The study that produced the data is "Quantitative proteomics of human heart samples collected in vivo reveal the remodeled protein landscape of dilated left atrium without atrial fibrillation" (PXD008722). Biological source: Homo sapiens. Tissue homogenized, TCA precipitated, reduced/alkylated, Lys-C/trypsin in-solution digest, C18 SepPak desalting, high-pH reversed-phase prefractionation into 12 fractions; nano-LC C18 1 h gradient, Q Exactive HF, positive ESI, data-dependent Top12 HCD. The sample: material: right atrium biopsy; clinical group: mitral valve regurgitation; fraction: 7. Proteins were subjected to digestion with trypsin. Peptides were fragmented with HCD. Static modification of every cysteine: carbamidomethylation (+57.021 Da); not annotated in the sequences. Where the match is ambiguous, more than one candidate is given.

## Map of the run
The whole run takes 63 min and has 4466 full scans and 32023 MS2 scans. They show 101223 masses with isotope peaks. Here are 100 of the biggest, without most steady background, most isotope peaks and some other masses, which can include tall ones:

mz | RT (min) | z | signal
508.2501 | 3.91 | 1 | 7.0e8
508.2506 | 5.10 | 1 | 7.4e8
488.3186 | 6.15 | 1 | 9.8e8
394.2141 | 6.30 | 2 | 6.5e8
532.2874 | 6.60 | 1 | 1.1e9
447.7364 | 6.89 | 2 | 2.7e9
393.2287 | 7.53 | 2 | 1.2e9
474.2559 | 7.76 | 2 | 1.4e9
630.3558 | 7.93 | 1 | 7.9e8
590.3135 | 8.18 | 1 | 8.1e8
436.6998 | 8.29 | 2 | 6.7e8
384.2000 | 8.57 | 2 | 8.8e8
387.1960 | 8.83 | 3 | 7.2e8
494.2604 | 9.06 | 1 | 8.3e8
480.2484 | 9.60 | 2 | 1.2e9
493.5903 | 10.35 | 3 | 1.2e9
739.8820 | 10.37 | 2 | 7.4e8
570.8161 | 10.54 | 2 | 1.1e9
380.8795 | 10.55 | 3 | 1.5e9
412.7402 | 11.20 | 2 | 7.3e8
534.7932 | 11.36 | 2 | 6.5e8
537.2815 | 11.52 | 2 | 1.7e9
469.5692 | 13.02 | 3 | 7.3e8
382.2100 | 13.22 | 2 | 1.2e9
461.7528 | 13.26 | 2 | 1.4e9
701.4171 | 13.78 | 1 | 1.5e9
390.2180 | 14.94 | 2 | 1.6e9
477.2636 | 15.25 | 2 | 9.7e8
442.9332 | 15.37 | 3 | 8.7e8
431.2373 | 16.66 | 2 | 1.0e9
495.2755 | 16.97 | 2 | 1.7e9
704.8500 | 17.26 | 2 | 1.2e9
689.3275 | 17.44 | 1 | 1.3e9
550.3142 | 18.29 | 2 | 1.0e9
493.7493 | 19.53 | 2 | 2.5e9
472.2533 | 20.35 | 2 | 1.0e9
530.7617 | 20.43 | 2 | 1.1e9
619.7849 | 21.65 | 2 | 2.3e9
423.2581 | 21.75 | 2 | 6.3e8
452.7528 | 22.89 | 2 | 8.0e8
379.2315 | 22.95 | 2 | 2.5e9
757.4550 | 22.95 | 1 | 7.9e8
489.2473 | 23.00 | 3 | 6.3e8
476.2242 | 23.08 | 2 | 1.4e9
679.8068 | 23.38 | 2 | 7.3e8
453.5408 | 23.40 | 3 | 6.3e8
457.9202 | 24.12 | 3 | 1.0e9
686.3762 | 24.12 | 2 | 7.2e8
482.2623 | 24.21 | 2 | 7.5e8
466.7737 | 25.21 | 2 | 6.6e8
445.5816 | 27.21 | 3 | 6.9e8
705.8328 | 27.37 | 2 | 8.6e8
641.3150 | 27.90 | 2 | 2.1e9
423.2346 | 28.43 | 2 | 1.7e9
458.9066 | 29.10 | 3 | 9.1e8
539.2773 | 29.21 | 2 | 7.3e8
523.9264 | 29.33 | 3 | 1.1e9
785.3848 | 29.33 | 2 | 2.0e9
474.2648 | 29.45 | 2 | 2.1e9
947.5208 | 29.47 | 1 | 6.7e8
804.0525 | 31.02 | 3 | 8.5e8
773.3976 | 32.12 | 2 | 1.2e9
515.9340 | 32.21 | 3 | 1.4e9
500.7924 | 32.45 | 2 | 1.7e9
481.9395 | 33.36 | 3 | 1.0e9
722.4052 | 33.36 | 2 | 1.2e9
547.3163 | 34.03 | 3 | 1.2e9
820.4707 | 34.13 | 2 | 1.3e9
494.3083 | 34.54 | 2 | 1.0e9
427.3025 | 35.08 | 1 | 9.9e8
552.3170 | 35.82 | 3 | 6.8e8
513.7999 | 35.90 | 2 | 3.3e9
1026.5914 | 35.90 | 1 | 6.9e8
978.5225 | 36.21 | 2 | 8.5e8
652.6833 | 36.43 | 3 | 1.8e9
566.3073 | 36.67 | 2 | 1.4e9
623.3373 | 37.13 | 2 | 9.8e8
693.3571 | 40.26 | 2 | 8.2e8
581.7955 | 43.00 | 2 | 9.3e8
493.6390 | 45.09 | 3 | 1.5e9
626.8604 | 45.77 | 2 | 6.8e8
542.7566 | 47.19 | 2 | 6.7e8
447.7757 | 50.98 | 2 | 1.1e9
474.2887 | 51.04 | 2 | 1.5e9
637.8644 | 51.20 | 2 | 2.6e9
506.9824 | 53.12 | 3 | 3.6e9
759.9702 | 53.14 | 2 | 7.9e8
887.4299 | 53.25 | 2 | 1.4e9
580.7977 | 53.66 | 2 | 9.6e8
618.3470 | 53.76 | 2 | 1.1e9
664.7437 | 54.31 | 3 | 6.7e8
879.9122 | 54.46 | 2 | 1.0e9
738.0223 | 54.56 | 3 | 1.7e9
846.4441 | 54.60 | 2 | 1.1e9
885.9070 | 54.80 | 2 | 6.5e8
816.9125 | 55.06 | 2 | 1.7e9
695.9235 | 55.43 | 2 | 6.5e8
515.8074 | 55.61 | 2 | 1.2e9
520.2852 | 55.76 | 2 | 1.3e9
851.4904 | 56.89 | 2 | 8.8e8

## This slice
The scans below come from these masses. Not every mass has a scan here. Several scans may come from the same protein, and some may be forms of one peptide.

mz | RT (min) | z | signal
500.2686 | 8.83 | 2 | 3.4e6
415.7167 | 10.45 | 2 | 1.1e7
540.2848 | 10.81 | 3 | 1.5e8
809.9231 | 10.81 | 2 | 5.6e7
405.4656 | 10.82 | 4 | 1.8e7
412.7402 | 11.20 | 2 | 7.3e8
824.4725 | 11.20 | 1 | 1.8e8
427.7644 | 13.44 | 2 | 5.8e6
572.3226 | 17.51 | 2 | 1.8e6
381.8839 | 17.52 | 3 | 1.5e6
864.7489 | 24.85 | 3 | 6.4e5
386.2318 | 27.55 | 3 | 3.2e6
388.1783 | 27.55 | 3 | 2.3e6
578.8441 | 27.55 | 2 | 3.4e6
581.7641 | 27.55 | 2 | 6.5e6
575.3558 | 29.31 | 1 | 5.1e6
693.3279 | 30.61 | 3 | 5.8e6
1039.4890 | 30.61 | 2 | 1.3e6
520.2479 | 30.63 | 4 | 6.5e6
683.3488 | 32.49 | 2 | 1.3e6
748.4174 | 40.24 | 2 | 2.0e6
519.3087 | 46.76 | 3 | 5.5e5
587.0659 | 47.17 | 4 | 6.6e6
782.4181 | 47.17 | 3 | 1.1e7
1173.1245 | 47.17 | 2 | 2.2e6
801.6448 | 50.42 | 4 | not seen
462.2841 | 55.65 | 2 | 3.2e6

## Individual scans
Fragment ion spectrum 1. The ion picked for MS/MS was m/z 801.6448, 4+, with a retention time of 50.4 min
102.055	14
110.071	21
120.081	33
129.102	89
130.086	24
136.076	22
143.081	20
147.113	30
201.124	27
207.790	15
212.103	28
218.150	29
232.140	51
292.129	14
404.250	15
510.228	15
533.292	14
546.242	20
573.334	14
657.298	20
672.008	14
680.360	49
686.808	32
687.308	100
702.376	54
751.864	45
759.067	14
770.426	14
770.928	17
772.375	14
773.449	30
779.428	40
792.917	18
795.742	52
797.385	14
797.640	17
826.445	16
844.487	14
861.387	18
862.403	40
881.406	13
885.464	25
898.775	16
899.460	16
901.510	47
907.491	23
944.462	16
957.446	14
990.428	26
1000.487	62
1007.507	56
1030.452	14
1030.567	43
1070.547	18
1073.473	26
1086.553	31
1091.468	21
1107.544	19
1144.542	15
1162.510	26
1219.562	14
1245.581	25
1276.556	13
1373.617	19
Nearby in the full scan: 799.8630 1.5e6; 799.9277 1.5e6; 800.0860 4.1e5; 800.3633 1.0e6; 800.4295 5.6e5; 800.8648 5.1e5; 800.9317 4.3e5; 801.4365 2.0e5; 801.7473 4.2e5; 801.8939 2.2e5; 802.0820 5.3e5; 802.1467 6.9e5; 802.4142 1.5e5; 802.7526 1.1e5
Interpretation: AAETHFGFETVSEEEKGGKVYQVFESVAK, probability 99%
Ions assigned:
102.055 E immonium
110.071 H immonium
120.081 F immonium
129.102 y1-H2O
130.086 y1-NH3
136.076 Y immonium
143.081 b2
147.113 y1
201.124 y2-NH3
218.150 y2
404.250 y4
510.228 b5
533.292 y5
546.242 b10^2
657.298 b6
672.008 y18^3
680.360 y6
770.426 y14^2
770.928 y14^2+i
779.428 y7
797.385 prec-NH3^4
797.640 prec-NH3^4+i
861.387 b8
898.775 y24^3
907.491 y8
944.462 y25^3
990.428 b9
1007.507 y18^2
1070.547 y9
1073.473 b10-H2O
1091.468 b10

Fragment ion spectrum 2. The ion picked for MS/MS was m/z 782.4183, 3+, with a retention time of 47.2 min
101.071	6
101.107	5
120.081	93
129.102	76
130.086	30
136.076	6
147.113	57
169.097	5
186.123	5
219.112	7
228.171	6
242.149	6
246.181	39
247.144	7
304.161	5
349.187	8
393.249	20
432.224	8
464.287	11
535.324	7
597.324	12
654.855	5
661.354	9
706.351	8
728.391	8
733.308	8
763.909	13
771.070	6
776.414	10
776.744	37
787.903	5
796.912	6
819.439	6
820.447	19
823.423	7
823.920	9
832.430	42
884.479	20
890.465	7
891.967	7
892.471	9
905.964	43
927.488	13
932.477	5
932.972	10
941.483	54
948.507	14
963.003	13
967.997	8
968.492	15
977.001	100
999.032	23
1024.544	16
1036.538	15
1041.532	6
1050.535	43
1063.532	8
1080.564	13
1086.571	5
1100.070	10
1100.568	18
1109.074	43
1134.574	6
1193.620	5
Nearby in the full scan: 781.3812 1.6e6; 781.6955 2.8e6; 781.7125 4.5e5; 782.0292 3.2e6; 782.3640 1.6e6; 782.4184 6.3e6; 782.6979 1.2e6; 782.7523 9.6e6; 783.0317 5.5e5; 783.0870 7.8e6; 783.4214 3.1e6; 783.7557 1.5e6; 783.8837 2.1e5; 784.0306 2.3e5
Interpretation: KGYTQQLAFRQPSSAFAAFVK, probability 99%
Ions assigned:
101.071 Q immonium
101.107 a1
120.081 F immonium
129.102 y1-H2O
130.086 y1-NH3
136.076 Y immonium
147.113 y1
169.097 b2-NH3
186.123 b2
219.112 internal-AF
228.171 y2-H2O
242.149 internal-QL
246.181 y2
247.144 internal-FV
349.187 b3
393.249 y3
432.224 b4-H2O
464.287 y4
535.324 y5
597.324 b10^2
654.855 y12^2
661.354 b11^2
706.351 b6
728.391 y13^2
763.909 y14^2
776.414 prec-H2O^3
776.744 prec-NH3^3
787.903 b14-H2O^2
796.912 b14^2
819.439 b7
820.447 y15^2
823.920 b15-NH3^2
832.430 b15^2
884.479 y16^2
890.465 b8
905.964 b16^2
927.488 y9
932.477 b17-H2O^2
932.972 b17-NH3^2
941.483 b17^2
948.507 y17^2
967.997 b18-H2O^2
968.492 b18-NH3^2
977.001 b18^2
999.032 y18^2
1024.544 y10
1041.532 b19-H2O^2
1050.535 b19^2
1080.564 y19^2
1100.070 b20^2
1100.568 y20-NH3^2
1109.074 y20^2

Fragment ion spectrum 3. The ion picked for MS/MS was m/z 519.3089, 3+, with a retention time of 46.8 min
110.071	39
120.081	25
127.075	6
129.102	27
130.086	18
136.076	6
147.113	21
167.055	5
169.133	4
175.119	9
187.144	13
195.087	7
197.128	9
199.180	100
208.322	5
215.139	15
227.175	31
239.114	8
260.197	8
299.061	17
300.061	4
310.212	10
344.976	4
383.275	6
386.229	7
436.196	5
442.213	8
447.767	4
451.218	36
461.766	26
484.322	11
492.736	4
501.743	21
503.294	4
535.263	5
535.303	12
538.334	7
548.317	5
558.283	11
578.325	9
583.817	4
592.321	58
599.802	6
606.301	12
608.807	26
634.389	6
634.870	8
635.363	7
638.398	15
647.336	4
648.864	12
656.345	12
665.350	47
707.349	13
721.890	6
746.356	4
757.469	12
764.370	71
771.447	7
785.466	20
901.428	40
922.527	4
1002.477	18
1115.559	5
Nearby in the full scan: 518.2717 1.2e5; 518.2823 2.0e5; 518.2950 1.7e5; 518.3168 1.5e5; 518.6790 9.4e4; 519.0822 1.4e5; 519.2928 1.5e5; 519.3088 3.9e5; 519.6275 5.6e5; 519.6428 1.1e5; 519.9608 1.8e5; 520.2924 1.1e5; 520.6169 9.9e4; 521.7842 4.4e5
Interpretation: RLLTPGFHFNILK, probability 99%
Ions assigned:
110.071 H immonium
120.081 F immonium
129.102 y1-H2O
130.086 y1-NH3
147.113 y1
187.144 y3^2
260.197 y2
383.275 b3
386.229 y6^2
461.766 b8^2
484.322 b4
535.303 b9^2
592.321 b10^2
634.389 y5
638.398 b6
648.864 b11^2
757.469 a7
771.447 y6
785.466 b7
922.527 b8

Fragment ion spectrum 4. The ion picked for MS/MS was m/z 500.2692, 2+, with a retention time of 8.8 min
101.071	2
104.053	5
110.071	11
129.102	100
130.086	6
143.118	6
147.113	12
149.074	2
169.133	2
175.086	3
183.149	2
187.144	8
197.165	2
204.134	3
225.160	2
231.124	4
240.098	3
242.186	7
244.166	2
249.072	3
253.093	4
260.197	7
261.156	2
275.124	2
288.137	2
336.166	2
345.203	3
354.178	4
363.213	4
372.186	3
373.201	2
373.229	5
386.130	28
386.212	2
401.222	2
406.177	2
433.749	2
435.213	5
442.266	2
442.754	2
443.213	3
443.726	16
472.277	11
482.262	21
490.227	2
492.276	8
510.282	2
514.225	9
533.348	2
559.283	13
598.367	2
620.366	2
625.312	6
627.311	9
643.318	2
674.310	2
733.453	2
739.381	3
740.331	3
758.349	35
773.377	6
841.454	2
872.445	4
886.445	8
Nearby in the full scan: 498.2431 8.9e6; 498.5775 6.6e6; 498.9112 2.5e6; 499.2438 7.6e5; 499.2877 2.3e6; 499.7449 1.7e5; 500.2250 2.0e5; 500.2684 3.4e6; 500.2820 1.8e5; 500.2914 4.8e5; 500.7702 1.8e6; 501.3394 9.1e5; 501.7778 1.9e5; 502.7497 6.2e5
Interpretation: IKMLKHDD, probability 99%
Ions assigned:
104.053 M immonium
110.071 H immonium
225.160 b2-NH3
242.186 b2
249.072 y2
373.229 b3
386.130 y3
433.749 b7^2
435.213 y7-NH3^2
443.726 y7^2
510.282 internal-MLKH
514.225 y4
627.311 y5
733.453 b6-H2O
758.349 y6
886.445 y7

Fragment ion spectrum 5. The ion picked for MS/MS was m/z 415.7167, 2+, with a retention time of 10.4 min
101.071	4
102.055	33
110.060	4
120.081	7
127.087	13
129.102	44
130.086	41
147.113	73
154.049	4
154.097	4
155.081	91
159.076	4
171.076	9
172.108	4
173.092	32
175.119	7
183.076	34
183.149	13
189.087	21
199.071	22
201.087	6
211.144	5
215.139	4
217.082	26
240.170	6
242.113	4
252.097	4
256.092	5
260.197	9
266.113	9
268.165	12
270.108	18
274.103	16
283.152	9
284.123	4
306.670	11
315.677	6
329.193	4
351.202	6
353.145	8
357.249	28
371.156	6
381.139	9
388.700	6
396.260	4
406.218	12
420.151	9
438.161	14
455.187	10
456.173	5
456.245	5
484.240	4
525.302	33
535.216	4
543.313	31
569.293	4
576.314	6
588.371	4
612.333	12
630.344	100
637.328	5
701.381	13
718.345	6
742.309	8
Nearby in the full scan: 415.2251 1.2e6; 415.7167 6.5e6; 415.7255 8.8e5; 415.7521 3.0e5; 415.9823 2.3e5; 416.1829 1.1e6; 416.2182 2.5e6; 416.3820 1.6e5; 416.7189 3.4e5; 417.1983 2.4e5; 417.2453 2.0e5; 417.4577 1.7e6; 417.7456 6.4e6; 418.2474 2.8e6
Interpretation: EAPKEEK, probability 60%; else other, probability 40%
Ions assigned:
102.055 a1
129.102 y1-H2O
130.086 y1-NH3
147.113 y1
173.092 a2
183.076 b2-H2O
201.087 b2
306.670 y5-H2O^2
315.677 y5^2
484.240 internal-PKEE
612.333 y5-H2O
630.344 y5
701.381 y6

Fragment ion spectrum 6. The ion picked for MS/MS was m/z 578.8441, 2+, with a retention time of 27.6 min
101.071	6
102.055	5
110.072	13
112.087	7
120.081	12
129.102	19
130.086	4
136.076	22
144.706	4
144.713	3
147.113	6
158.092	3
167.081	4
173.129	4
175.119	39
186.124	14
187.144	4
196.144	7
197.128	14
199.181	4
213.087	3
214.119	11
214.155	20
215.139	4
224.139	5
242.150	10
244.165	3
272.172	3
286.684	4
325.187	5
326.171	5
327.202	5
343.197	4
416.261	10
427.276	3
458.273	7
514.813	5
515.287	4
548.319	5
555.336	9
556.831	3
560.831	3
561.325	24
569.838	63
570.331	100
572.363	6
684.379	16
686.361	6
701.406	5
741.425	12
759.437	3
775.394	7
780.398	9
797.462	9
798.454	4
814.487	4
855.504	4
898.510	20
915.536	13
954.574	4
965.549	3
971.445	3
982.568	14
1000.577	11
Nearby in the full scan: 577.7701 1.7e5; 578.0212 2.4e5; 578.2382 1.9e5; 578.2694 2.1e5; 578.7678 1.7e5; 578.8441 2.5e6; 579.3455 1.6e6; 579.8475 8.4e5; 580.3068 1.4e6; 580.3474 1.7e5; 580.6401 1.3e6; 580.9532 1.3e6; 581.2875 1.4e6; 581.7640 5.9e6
Interpretation: QLTLEQLRR, probability 99%
Ions assigned:
101.071 a1
102.055 E immonium
112.087 R-NH3 immonium
158.092 y1-NH3
175.119 y1
187.144 internal-LT-CO
197.128 internal-LT-H2O
214.155 a2
215.139 internal-LT
224.139 b2-H2O
242.150 b2
286.684 y4^2
325.187 b3-H2O
326.171 b3-NH3
343.197 b3
427.276 y3-NH3
458.273 y7^2
514.813 y8^2
555.336 y4-NH3
569.838 prec-H2O^2
570.331 prec-NH3^2
572.363 y4
684.379 y5-NH3
701.406 y5
797.462 y6-NH3
814.487 y6
898.510 y7-NH3
915.536 y7
954.574 a8
965.549 b8-NH3
982.568 b8

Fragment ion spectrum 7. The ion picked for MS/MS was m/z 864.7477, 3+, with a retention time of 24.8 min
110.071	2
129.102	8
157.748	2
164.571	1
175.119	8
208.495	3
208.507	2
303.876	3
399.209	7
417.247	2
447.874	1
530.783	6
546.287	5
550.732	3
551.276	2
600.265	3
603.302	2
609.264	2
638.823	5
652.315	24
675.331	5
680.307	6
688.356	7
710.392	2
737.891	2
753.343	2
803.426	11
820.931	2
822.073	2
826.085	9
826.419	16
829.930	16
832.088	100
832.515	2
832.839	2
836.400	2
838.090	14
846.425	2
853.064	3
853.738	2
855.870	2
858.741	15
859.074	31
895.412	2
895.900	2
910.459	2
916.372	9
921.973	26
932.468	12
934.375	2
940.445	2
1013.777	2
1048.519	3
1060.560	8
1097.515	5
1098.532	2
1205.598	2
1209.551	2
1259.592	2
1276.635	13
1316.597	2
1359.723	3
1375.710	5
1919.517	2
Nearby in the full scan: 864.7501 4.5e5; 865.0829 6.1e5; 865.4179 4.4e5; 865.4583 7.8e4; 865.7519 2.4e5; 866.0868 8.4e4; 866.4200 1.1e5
Interpretation: AGGGRPSS(ph)PSPSVVSEKEKEELER, probability 85%; else AGGGRPS(ph)SPSPSVVSEKEKEELER, probability 10%
Localization is not certain.
Ions assigned under the best match:
175.119 y1
399.209 b5
417.247 y3
530.783 y8^2
546.287 y4
550.732 b12-H2O^2
600.265 b13-H2O^2
609.264 b13^2
638.823 y10^2
652.315 b8-H3PO4
675.331 y5
688.356 y11^2
737.891 y12^2
803.426 y6
820.931 y14-H2O^2
829.930 y14^2
832.088 prec-H3PO4^3
836.400 b10-H3PO4
846.425 b18-H3PO4^2
858.741 prec-H2O^3
859.074 prec-NH3^3
895.412 b18^2
910.459 b19-H3PO4^2
916.372 b10-H2O
921.973 y16^2
932.468 y7
934.375 b10
1048.519 y19-H3PO4^2
1060.560 y8
1097.515 y19^2
1209.551 b23^2
1276.635 y10
1316.597 b14
1375.710 y11

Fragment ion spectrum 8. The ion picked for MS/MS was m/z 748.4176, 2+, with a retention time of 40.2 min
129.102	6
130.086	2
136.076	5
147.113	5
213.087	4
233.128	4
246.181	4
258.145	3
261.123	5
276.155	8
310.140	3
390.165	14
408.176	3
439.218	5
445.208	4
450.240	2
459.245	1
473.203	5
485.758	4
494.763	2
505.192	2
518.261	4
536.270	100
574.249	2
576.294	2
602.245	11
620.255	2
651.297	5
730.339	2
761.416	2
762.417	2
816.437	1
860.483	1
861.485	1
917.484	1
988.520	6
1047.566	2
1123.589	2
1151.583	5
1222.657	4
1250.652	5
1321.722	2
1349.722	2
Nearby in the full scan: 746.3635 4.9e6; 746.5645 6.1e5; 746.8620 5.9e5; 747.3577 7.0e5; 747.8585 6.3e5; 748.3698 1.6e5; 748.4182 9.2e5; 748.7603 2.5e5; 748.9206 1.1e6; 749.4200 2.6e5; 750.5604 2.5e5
Interpretation: RAPSTW(kyn)LTAYVVK, probability 80%; else other, probability 20%
Ions assigned:
129.102 y1-H2O
130.086 y1-NH3
136.076 Y immonium
147.113 y1
246.181 y2
450.240 b8-H2O^2
459.245 b8^2
485.758 b9-H2O^2
494.763 b9^2
576.294 b10^2
816.437 b7
917.484 b8
988.520 b9
1123.589 a10
1151.583 b10
1222.657 a11
1250.652 b11
1321.722 y12-H2O
1349.722 b12

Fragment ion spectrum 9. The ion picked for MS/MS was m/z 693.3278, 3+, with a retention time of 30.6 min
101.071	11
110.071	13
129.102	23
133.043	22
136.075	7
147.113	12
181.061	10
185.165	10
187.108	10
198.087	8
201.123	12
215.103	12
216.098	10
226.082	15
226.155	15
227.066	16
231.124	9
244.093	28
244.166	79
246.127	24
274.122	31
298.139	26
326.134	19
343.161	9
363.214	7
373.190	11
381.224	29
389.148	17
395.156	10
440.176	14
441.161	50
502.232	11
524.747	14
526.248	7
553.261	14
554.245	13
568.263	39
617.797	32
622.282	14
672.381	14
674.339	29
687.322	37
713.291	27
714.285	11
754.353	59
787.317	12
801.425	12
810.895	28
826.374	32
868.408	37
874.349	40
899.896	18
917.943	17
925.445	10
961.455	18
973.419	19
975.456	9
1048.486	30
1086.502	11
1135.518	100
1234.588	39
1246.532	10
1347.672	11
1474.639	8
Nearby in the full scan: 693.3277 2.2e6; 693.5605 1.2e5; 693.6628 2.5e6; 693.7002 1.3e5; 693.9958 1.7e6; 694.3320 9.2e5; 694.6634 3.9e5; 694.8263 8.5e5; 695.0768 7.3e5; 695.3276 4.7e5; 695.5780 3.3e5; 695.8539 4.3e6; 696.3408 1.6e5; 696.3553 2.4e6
Interpretation: QDVDLCLVSSCEYKHPK, probability 99%
Ions assigned:
101.071 a1
110.071 H immonium
129.102 y1-H2O
133.043 C(cam) immonium
136.075 Y immonium
147.113 y1
187.108 internal-VS
215.103 internal-DV
216.098 a2
226.082 b2-H2O
226.155 y2-H2O
227.066 b2-NH3
244.093 b2
244.166 y2
246.127 internal-LC-CO
274.122 internal-LC
326.134 b3-NH3
343.161 b3
363.214 y3-H2O
373.190 internal-CLV
381.224 y3
389.148 internal-DLC
440.176 b4-H2O
441.161 b4-NH3
502.232 internal-DLCL
524.747 y8^2
553.261 b5-H2O
554.245 b5-NH3
568.263 y9^2
617.797 y10^2
672.381 y5
674.339 y11^2
687.322 prec-H2O^3
713.291 b6-H2O
754.353 y12^2
801.425 y6
810.895 y13^2
826.374 b7-H2O
868.408 y14^2
917.943 y15^2
925.445 b8-H2O
961.455 y7
975.456 y16^2
1048.486 y8
1135.518 y9
1234.588 y10
1347.672 y11

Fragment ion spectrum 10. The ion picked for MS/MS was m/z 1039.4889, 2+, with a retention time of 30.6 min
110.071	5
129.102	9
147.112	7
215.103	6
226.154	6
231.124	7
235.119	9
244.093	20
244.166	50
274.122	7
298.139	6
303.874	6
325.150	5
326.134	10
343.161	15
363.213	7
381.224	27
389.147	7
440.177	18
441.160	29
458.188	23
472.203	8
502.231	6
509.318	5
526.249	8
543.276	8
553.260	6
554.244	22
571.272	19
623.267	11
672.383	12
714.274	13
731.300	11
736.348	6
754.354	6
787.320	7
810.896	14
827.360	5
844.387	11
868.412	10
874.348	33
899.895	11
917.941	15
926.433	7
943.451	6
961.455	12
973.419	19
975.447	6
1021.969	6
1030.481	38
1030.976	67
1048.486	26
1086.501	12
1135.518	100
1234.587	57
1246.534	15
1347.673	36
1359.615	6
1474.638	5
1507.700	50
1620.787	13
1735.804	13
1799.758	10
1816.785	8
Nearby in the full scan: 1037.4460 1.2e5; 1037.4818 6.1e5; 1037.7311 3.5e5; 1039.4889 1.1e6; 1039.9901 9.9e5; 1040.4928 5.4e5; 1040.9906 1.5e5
The same neutral mass as scan 9, at another charge and at about the same time. Recurring here: scan 9's y8, y9, y10, y11, y12^2, y13^2, y14^2 and y15^2.
Interpretation: QDVDLCLVSSCEYKHPK, probability 99%
Ions assigned:
110.071 H immonium
129.102 y1-H2O
147.112 y1
215.103 internal-DV
226.154 y2-H2O
235.119 internal-HP
244.093 b2
244.166 y2
274.122 internal-LC
325.150 b3-H2O
326.134 b3-NH3
343.161 b3
363.213 y3-H2O
381.224 y3
389.147 internal-DLC
440.177 b4-H2O
441.160 b4-NH3
458.188 b4
502.231 internal-DLCL
509.318 y4
543.276 a5
553.260 b5-H2O
554.244 b5-NH3
571.272 b5
672.383 y5
714.274 b6-NH3
731.300 b6
754.354 y12^2
810.896 y13^2
827.360 b7-NH3
844.387 b7
868.412 y14^2
917.941 y15^2
926.433 b8-NH3
943.451 b8
961.455 y7
1030.481 b9
1030.976 prec-NH3^2
1048.486 y8
1135.518 y9
1234.587 y10
1347.673 y11
1507.700 y12
1620.787 y13
1735.804 y14
1816.785 b15-H2O

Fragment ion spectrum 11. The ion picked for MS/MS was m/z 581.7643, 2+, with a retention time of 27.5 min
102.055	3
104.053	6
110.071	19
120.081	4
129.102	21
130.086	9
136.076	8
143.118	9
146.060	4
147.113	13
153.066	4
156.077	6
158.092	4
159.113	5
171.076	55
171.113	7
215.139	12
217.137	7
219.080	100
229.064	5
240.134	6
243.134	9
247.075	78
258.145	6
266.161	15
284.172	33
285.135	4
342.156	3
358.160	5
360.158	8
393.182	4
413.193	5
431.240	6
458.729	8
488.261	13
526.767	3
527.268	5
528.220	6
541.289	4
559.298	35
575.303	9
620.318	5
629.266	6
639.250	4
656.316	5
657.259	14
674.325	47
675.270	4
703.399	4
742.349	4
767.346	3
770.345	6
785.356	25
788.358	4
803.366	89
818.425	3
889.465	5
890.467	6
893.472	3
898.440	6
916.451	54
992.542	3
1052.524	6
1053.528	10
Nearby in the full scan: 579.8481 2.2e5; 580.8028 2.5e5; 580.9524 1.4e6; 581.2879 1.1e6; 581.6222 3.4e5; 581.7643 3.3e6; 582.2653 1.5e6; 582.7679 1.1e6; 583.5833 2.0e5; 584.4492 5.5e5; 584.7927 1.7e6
Interpretation: DMIEDAGFHK, probability 99%
Ions assigned:
102.055 E immonium
104.053 M immonium
110.071 H immonium
120.081 F immonium
129.102 y1-H2O
130.086 y1-NH3
147.113 y1
215.139 internal-IE-CO
219.080 a2
229.064 b2-H2O
243.134 internal-IE
247.075 b2
266.161 y2-H2O
284.172 y2
285.135 internal-FH
342.156 internal-GFH
358.160 internal-IED
360.158 b3
393.182 y7-H2O^2
413.193 internal-AGFH
431.240 y3
458.729 y8^2
488.261 y4
559.298 y5
656.316 y6-H2O
657.259 b6-H2O
674.325 y6
675.270 b6
785.356 y7-H2O
803.366 y7
898.440 y8-H2O
916.451 y8

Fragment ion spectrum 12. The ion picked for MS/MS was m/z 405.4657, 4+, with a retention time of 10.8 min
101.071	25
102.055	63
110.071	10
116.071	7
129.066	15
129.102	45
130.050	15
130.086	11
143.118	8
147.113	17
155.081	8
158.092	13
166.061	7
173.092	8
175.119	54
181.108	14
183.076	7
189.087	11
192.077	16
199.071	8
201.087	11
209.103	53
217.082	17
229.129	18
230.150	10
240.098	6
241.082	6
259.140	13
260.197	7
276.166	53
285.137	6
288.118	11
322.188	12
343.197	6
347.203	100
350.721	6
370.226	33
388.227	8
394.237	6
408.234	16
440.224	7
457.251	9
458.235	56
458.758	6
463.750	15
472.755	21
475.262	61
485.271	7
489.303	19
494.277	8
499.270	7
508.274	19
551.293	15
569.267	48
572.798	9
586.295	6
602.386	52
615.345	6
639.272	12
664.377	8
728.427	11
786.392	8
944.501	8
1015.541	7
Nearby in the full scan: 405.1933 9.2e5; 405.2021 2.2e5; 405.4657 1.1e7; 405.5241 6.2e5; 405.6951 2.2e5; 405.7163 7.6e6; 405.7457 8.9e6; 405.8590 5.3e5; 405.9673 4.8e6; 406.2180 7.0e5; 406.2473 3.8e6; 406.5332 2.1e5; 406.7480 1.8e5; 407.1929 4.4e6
Interpretation: TKKQELSEAEQATR, probability 99%
Ions assigned:
101.071 Q immonium
102.055 E immonium
155.081 internal-AT-H2O
158.092 y1-NH3
173.092 internal-AT
175.119 y1
183.076 internal-EA-H2O
189.087 internal-SE-CO
199.071 internal-SE-H2O
201.087 internal-EA
217.082 internal-SE
229.129 y4-H2O^2
230.150 b2
259.140 y2-NH3
276.166 y2
288.118 internal-SEA
347.203 y3
408.234 b7^2
457.251 y4-H2O
458.235 y4-NH3
463.750 b8-H2O^2
472.755 b8^2
475.262 y4
499.270 b9-H2O^2
508.274 b9^2
572.798 b10^2
586.295 y5-H2O
615.345 b5
728.427 b6
944.501 b8
1015.541 b9
Probable second peptide in the scan: AHLGTALK, charge 2, m/z 405.75; its peaks: y1 147.113, b2 209.103, y2 260.197, b3 322.188, y5 489.303, b6 551.293, y6 602.386, b7 664.377

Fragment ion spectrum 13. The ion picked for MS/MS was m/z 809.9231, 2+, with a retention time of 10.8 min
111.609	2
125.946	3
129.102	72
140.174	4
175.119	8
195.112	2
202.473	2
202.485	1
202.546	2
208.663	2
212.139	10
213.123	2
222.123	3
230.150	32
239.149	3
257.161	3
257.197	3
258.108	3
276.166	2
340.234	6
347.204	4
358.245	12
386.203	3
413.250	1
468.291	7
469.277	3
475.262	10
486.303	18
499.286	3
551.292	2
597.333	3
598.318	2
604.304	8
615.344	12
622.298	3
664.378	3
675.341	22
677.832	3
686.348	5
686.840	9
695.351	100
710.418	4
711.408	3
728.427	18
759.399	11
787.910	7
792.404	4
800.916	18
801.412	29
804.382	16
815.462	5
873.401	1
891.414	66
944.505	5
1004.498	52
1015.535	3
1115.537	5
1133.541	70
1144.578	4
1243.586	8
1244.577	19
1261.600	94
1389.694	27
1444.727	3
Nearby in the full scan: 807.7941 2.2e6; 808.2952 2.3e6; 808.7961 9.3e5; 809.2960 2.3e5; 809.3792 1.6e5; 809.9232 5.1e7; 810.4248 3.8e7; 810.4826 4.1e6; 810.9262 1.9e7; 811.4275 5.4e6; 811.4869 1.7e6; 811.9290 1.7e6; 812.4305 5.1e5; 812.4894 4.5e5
Same neutral mass as scan 12, in a different charge state and at about the same time. The peaks in common include that scan's b5, b6, b8, b9, y1, y2, y3 and y4.
Interpretation: TKKQELSEAEQATR, probability 99%
Ions assigned:
175.119 y1
212.139 b2-H2O
213.123 b2-NH3
230.150 b2
257.161 internal-KQ
257.197 internal-KK
258.108 internal-QE
276.166 y2
340.234 b3-H2O
347.204 y3
358.245 b3
386.203 internal-KQE
468.291 b4-H2O
469.277 b4-NH3
475.262 y4
486.303 b4
499.286 internal-KQEL
597.333 b5-H2O
598.318 b5-NH3
604.304 y5
615.344 b5
622.298 y11-H2O^2
675.341 y6
686.348 y12-H2O^2
686.840 y12-NH3^2
695.351 y12^2
710.418 b6-H2O
711.408 b6-NH3
728.427 b6
759.399 y13^2
800.916 prec-H2O^2
801.412 prec-NH3^2
804.382 y7
815.462 b7
873.401 y8-H2O
891.414 y8
944.505 b8
1004.498 y9
1015.535 b9
1115.537 y10-H2O
1133.541 y10
1144.578 b10
1243.586 y11-H2O
1244.577 y11-NH3
1261.600 y11
1389.694 y12
1444.727 b13

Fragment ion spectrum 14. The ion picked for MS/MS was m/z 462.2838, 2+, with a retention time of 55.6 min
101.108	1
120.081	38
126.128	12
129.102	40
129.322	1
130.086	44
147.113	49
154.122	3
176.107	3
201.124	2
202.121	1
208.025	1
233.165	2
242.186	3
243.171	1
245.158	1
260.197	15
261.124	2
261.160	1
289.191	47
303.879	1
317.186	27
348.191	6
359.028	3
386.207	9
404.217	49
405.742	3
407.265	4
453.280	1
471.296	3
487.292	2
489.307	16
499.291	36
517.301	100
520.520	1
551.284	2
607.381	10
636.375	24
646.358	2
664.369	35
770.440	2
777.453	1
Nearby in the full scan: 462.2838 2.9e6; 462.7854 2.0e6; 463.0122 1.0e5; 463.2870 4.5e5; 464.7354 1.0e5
Interpretation: TSKSIFLK, probability 95%
Ions assigned:
101.108 K immonium
120.081 F immonium
129.102 y1-H2O
130.086 y1-NH3
147.113 y1
201.124 internal-SI
233.165 internal-IF-CO
242.186 y2-H2O
243.171 y2-NH3
260.197 y2
261.160 internal-IF
289.191 a3
317.186 b3
348.191 internal-SIF
386.207 b4-H2O
404.217 b4
407.265 y3
453.280 prec-H2O^2
489.307 a5
499.291 b5-H2O
517.301 b5
607.381 y5
636.375 a6
646.358 b6-H2O
664.369 b6
777.453 b7

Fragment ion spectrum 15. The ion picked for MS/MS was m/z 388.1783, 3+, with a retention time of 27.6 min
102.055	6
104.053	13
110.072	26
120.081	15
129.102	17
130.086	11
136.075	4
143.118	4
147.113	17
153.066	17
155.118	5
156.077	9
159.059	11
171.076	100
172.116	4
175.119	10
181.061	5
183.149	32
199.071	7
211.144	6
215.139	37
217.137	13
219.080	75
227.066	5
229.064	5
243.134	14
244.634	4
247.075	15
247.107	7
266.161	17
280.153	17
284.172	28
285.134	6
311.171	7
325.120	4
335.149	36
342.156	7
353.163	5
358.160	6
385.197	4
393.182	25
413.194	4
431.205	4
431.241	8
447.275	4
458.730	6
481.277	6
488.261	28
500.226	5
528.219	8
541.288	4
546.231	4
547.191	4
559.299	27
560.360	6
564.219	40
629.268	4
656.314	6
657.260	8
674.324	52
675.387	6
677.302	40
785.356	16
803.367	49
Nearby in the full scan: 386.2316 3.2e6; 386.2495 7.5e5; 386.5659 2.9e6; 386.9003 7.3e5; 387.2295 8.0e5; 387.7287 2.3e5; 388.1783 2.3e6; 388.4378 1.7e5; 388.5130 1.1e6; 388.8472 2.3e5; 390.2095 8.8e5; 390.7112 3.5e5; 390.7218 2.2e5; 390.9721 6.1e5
The same neutral mass as scan 11, in a different charge state and at about the same time. Shared peaks include scan 11's y1, y2, y3, y4, y5, y6, y7 and y8^2.
Interpretation: DMIEDAGFHK, probability 99%
Ions assigned:
102.055 E immonium
104.053 M immonium
110.072 H immonium
120.081 F immonium
129.102 y1-H2O
130.086 y1-NH3
147.113 y1
215.139 internal-IE-CO
219.080 a2
229.064 b2-H2O
243.134 internal-IE
244.634 y4^2
247.075 b2
266.161 y2-H2O
280.153 y5^2
284.172 y2
285.134 internal-FH
342.156 internal-GFH
358.160 internal-IED
393.182 y7-H2O^2
413.194 internal-AGFH
431.241 y3
458.730 y8^2
488.261 y4
559.299 y5
656.314 y6-H2O
657.260 b6-H2O
674.324 y6
785.356 y7-H2O
803.367 y7

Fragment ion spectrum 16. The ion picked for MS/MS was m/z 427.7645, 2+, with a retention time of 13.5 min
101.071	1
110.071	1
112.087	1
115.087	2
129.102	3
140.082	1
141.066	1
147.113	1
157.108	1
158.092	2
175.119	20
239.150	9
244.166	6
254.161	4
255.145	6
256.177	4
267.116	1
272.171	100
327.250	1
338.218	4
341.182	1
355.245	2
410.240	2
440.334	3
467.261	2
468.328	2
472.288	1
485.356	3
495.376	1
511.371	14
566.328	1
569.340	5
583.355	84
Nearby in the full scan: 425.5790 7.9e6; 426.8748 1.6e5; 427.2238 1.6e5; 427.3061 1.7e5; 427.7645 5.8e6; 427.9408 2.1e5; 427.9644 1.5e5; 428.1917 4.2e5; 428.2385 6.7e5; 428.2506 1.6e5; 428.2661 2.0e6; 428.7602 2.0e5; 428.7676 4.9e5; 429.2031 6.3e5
Interpretation: VRVIDPR, probability 98%
Ions assigned:
112.087 R-NH3 immonium
157.108 y1-H2O
158.092 y1-NH3
175.119 y1
239.150 b2-NH3
254.161 y2-H2O
255.145 y2-NH3
256.177 b2
272.171 y2
327.250 a3
338.218 b3-NH3
355.245 b3
440.334 a4
468.328 b4
566.328 b5-NH3
583.355 b5

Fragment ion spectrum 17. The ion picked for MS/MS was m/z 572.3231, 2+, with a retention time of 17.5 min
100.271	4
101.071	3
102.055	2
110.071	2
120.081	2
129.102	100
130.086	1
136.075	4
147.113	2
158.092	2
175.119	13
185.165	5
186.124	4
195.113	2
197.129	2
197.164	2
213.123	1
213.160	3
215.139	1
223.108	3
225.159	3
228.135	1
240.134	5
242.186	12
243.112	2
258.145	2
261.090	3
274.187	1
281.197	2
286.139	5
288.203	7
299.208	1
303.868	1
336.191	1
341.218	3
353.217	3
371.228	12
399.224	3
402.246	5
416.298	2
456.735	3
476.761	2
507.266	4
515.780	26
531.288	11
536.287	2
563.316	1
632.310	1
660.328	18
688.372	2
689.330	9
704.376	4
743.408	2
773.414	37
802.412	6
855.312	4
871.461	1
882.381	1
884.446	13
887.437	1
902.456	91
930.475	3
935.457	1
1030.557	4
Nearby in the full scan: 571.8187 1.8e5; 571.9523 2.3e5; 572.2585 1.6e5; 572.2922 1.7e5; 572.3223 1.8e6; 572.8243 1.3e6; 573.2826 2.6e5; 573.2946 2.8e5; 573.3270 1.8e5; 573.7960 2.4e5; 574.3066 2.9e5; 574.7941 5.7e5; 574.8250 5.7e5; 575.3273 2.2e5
Interpretation: LKELEEQVR, probability 99%
Ions assigned:
101.071 Q immonium
102.055 E immonium
158.092 y1-NH3
175.119 y1
225.159 b2-NH3
228.135 internal-QV
240.134 internal-KE-H2O
242.186 b2
258.145 internal-KE
274.187 y2
353.217 b3-H2O
371.228 b3
402.246 y3
507.266 y8-NH3^2
515.780 y8^2
531.288 y4
563.316 prec-H2O^2
660.328 y5
773.414 y6
884.446 y7-H2O
902.456 y7
1030.557 y8

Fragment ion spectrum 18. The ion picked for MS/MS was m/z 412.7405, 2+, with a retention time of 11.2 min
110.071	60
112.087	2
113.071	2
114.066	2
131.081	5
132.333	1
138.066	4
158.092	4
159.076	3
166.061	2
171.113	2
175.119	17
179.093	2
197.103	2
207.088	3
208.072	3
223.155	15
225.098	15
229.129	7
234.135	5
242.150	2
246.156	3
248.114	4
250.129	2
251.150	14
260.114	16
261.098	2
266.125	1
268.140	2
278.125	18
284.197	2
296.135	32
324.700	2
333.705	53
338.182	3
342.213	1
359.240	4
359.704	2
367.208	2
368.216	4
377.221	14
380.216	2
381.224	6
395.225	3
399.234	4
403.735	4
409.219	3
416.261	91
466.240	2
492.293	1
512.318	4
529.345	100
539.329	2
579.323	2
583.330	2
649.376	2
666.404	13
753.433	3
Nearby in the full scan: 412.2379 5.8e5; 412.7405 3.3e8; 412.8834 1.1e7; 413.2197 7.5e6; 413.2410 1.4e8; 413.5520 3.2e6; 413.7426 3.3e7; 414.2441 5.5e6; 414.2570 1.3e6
Interpretation: ASHLGLAR, probability 99%
Ions assigned:
110.071 H immonium
112.087 R-NH3 immonium
131.081 a2
158.092 y1-NH3
159.076 b2
171.113 internal-LG
175.119 y1
197.103 internal-SH-CO
207.088 internal-SH-H2O
223.155 internal-HL-CO
225.098 internal-SH
229.129 y2-NH3
242.150 internal-GLA
246.156 y2
251.150 internal-HL
268.140 a3
278.125 b3-H2O
284.197 internal-LGL
296.135 b3
333.705 y6^2
338.182 internal-SHL
342.213 y3-NH3
359.240 y3
368.216 y7-H2O^2
377.221 y7^2
381.224 a4
399.234 y4-NH3
403.735 prec-H2O^2
409.219 b4
416.261 y4
466.240 b5
512.318 y5-NH3
529.345 y5
579.323 b6
649.376 y6-NH3
666.404 y6
753.433 y7

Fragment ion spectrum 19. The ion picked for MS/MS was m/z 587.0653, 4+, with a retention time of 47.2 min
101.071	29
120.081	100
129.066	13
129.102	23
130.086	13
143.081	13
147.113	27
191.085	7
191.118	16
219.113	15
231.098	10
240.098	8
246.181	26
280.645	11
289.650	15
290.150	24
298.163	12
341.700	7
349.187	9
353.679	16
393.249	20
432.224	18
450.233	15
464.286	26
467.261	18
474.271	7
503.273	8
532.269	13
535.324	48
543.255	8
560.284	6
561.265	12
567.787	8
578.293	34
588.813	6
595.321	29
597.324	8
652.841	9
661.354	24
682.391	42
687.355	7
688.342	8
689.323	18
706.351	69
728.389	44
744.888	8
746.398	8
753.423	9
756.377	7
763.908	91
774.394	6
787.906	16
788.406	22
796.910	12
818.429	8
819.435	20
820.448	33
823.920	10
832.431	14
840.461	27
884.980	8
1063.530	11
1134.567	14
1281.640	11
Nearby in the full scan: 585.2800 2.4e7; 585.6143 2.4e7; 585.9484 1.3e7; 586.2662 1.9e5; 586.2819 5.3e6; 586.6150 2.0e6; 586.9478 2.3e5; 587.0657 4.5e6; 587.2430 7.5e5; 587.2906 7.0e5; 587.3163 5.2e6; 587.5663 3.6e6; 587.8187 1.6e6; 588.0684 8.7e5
Same neutral mass as scan 2, at another charge and at about the same time. The peaks in common include that scan's y1, y2, y3, y4, y5, y13^2, y14^2 and y15^2.
Interpretation: KGYTQQLAFRQPSSAFAAFVK, probability 99%
Ions assigned:
101.071 Q immonium
120.081 F immonium
129.102 y1-H2O
130.086 y1-NH3
143.081 internal-AA
147.113 y1
191.118 internal-AF-CO
219.113 internal-AF
246.181 y2
280.645 b5-H2O^2
289.650 b5^2
290.150 internal-AFA
341.700 y6^2
349.187 b3
353.679 b6^2
393.249 y3
432.224 b4-H2O
450.233 b4
464.286 y4
503.273 internal-AFRQ
535.324 y5
560.284 b5-H2O
561.265 b5-NH3
578.293 b5
588.813 b10-NH3^2
597.324 b10^2
652.841 b11-NH3^2
661.354 b11^2
682.391 y6
688.342 b6-H2O
689.323 b6-NH3
706.351 b6
728.389 y13^2
744.888 b13-NH3^2
753.423 y7
763.908 y14^2
787.906 b14-H2O^2
788.406 b14-NH3^2
796.910 b14^2
819.435 b7
820.448 y15^2
823.920 b15-NH3^2
832.431 b15^2
840.461 y8

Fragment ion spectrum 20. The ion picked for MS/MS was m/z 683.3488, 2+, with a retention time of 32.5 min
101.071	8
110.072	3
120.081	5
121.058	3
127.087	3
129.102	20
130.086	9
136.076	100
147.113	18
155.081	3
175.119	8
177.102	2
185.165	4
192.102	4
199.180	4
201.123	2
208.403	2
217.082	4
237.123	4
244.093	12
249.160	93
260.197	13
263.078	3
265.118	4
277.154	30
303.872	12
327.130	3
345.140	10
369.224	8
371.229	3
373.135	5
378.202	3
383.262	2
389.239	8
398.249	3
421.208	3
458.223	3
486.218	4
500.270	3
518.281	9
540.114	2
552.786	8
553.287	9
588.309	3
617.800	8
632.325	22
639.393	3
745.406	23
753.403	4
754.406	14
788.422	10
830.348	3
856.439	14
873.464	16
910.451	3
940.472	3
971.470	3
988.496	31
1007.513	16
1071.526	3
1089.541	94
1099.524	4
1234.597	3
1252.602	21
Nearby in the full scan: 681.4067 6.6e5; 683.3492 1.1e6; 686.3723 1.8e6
Interpretation: IYTDQLNEEIK, probability 99%
Ions assigned:
101.071 Q immonium
129.102 y1-H2O
130.086 y1-NH3
136.076 Y immonium
147.113 y1
217.082 internal-TD
237.123 internal-YT-CO
244.093 internal-DQ
249.160 a2
260.197 y2
265.118 internal-YT
277.154 b2
327.130 internal-TDQ-H2O
345.140 internal-TDQ
371.229 y3-H2O
373.135 internal-NEE
378.202 b3
389.239 y3
458.223 internal-TDQL
486.218 internal-LNEE
500.270 y4-H2O
518.281 y4
617.800 y10-H2O^2
632.325 y5
745.406 y6
856.439 y7-NH3
873.464 y7
971.470 y8-NH3
988.496 y8
1071.526 y9-H2O
1089.541 y9
1234.597 y10-H2O
1252.602 y10

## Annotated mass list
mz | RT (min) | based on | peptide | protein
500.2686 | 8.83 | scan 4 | IKMLKHDD | ATP5IF1
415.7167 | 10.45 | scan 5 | EAPKEEK (uncertain) | -
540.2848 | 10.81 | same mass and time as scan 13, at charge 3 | TKKQELSEAEQATR | C3
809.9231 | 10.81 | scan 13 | TKKQELSEAEQATR | C3
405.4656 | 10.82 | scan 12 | TKKQELSEAEQATR | C3
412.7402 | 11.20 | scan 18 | ASHLGLAR | C3
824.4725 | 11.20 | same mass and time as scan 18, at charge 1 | ASHLGLAR | C3
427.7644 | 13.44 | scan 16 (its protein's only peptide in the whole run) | VRVIDPR | CORO1C (rests on one peptide)
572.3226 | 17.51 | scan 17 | LKELEEQVR | KANK1
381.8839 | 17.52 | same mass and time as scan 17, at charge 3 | LKELEEQVR | KANK1
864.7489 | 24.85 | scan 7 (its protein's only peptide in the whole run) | AGGGRPSS(ph)PSPSVVSEKEKEELER (site uncertain) | CADPS (rests on one peptide)
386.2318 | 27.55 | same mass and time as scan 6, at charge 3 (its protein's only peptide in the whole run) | QLTLEQLRR | CCDC6 (rests on one peptide)
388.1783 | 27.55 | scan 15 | DMIEDAGFHK | COQ5
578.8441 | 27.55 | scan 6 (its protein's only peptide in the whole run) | QLTLEQLRR | CCDC6 (rests on one peptide)
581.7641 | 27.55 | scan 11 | DMIEDAGFHK | COQ5
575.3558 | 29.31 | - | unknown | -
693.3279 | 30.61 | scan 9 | QDVDLCLVSSCEYKHPK | MAP1B
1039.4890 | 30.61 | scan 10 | QDVDLCLVSSCEYKHPK | MAP1B
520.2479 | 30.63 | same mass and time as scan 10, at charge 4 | QDVDLCLVSSCEYKHPK | MAP1B
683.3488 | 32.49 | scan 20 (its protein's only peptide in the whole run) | IYTDQLNEEIK | GIMAP7 (rests on one peptide)
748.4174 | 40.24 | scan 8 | RAPSTW(kyn)LTAYVVK (uncertain) | C3, if the peptide is right
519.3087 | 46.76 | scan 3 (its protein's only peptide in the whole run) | RLLTPGFHFNILK | CYP4X1 (rests on one peptide)
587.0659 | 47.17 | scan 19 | KGYTQQLAFRQPSSAFAAFVK | C3
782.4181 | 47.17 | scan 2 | KGYTQQLAFRQPSSAFAAFVK | C3
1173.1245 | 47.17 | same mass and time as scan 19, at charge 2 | KGYTQQLAFRQPSSAFAAFVK | C3
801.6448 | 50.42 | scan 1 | AAETHFGFETVSEEEKGGKVYQVFESVAK | COQ5
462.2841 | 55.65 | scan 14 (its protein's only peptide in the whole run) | TSKSIFLK | BRCA2 (rests on one peptide)

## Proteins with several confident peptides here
- Scans 1, 11 and 15: 2 peptides of 2-methoxy-6-polyprenyl-1,4-benzoquinol methylase, mitochondrial (COQ5, Q5HYK3). These scans cover residues 49-77 and 299-308 of its 327 residues.
- Scans 2, 12, 13, 18 and 19: 3 peptides of Complement C3 (C3, P01024). These scans cover residues 426-439, 741-748 and 1051-1071 of its 1663 residues. Scan 8 may belong here too.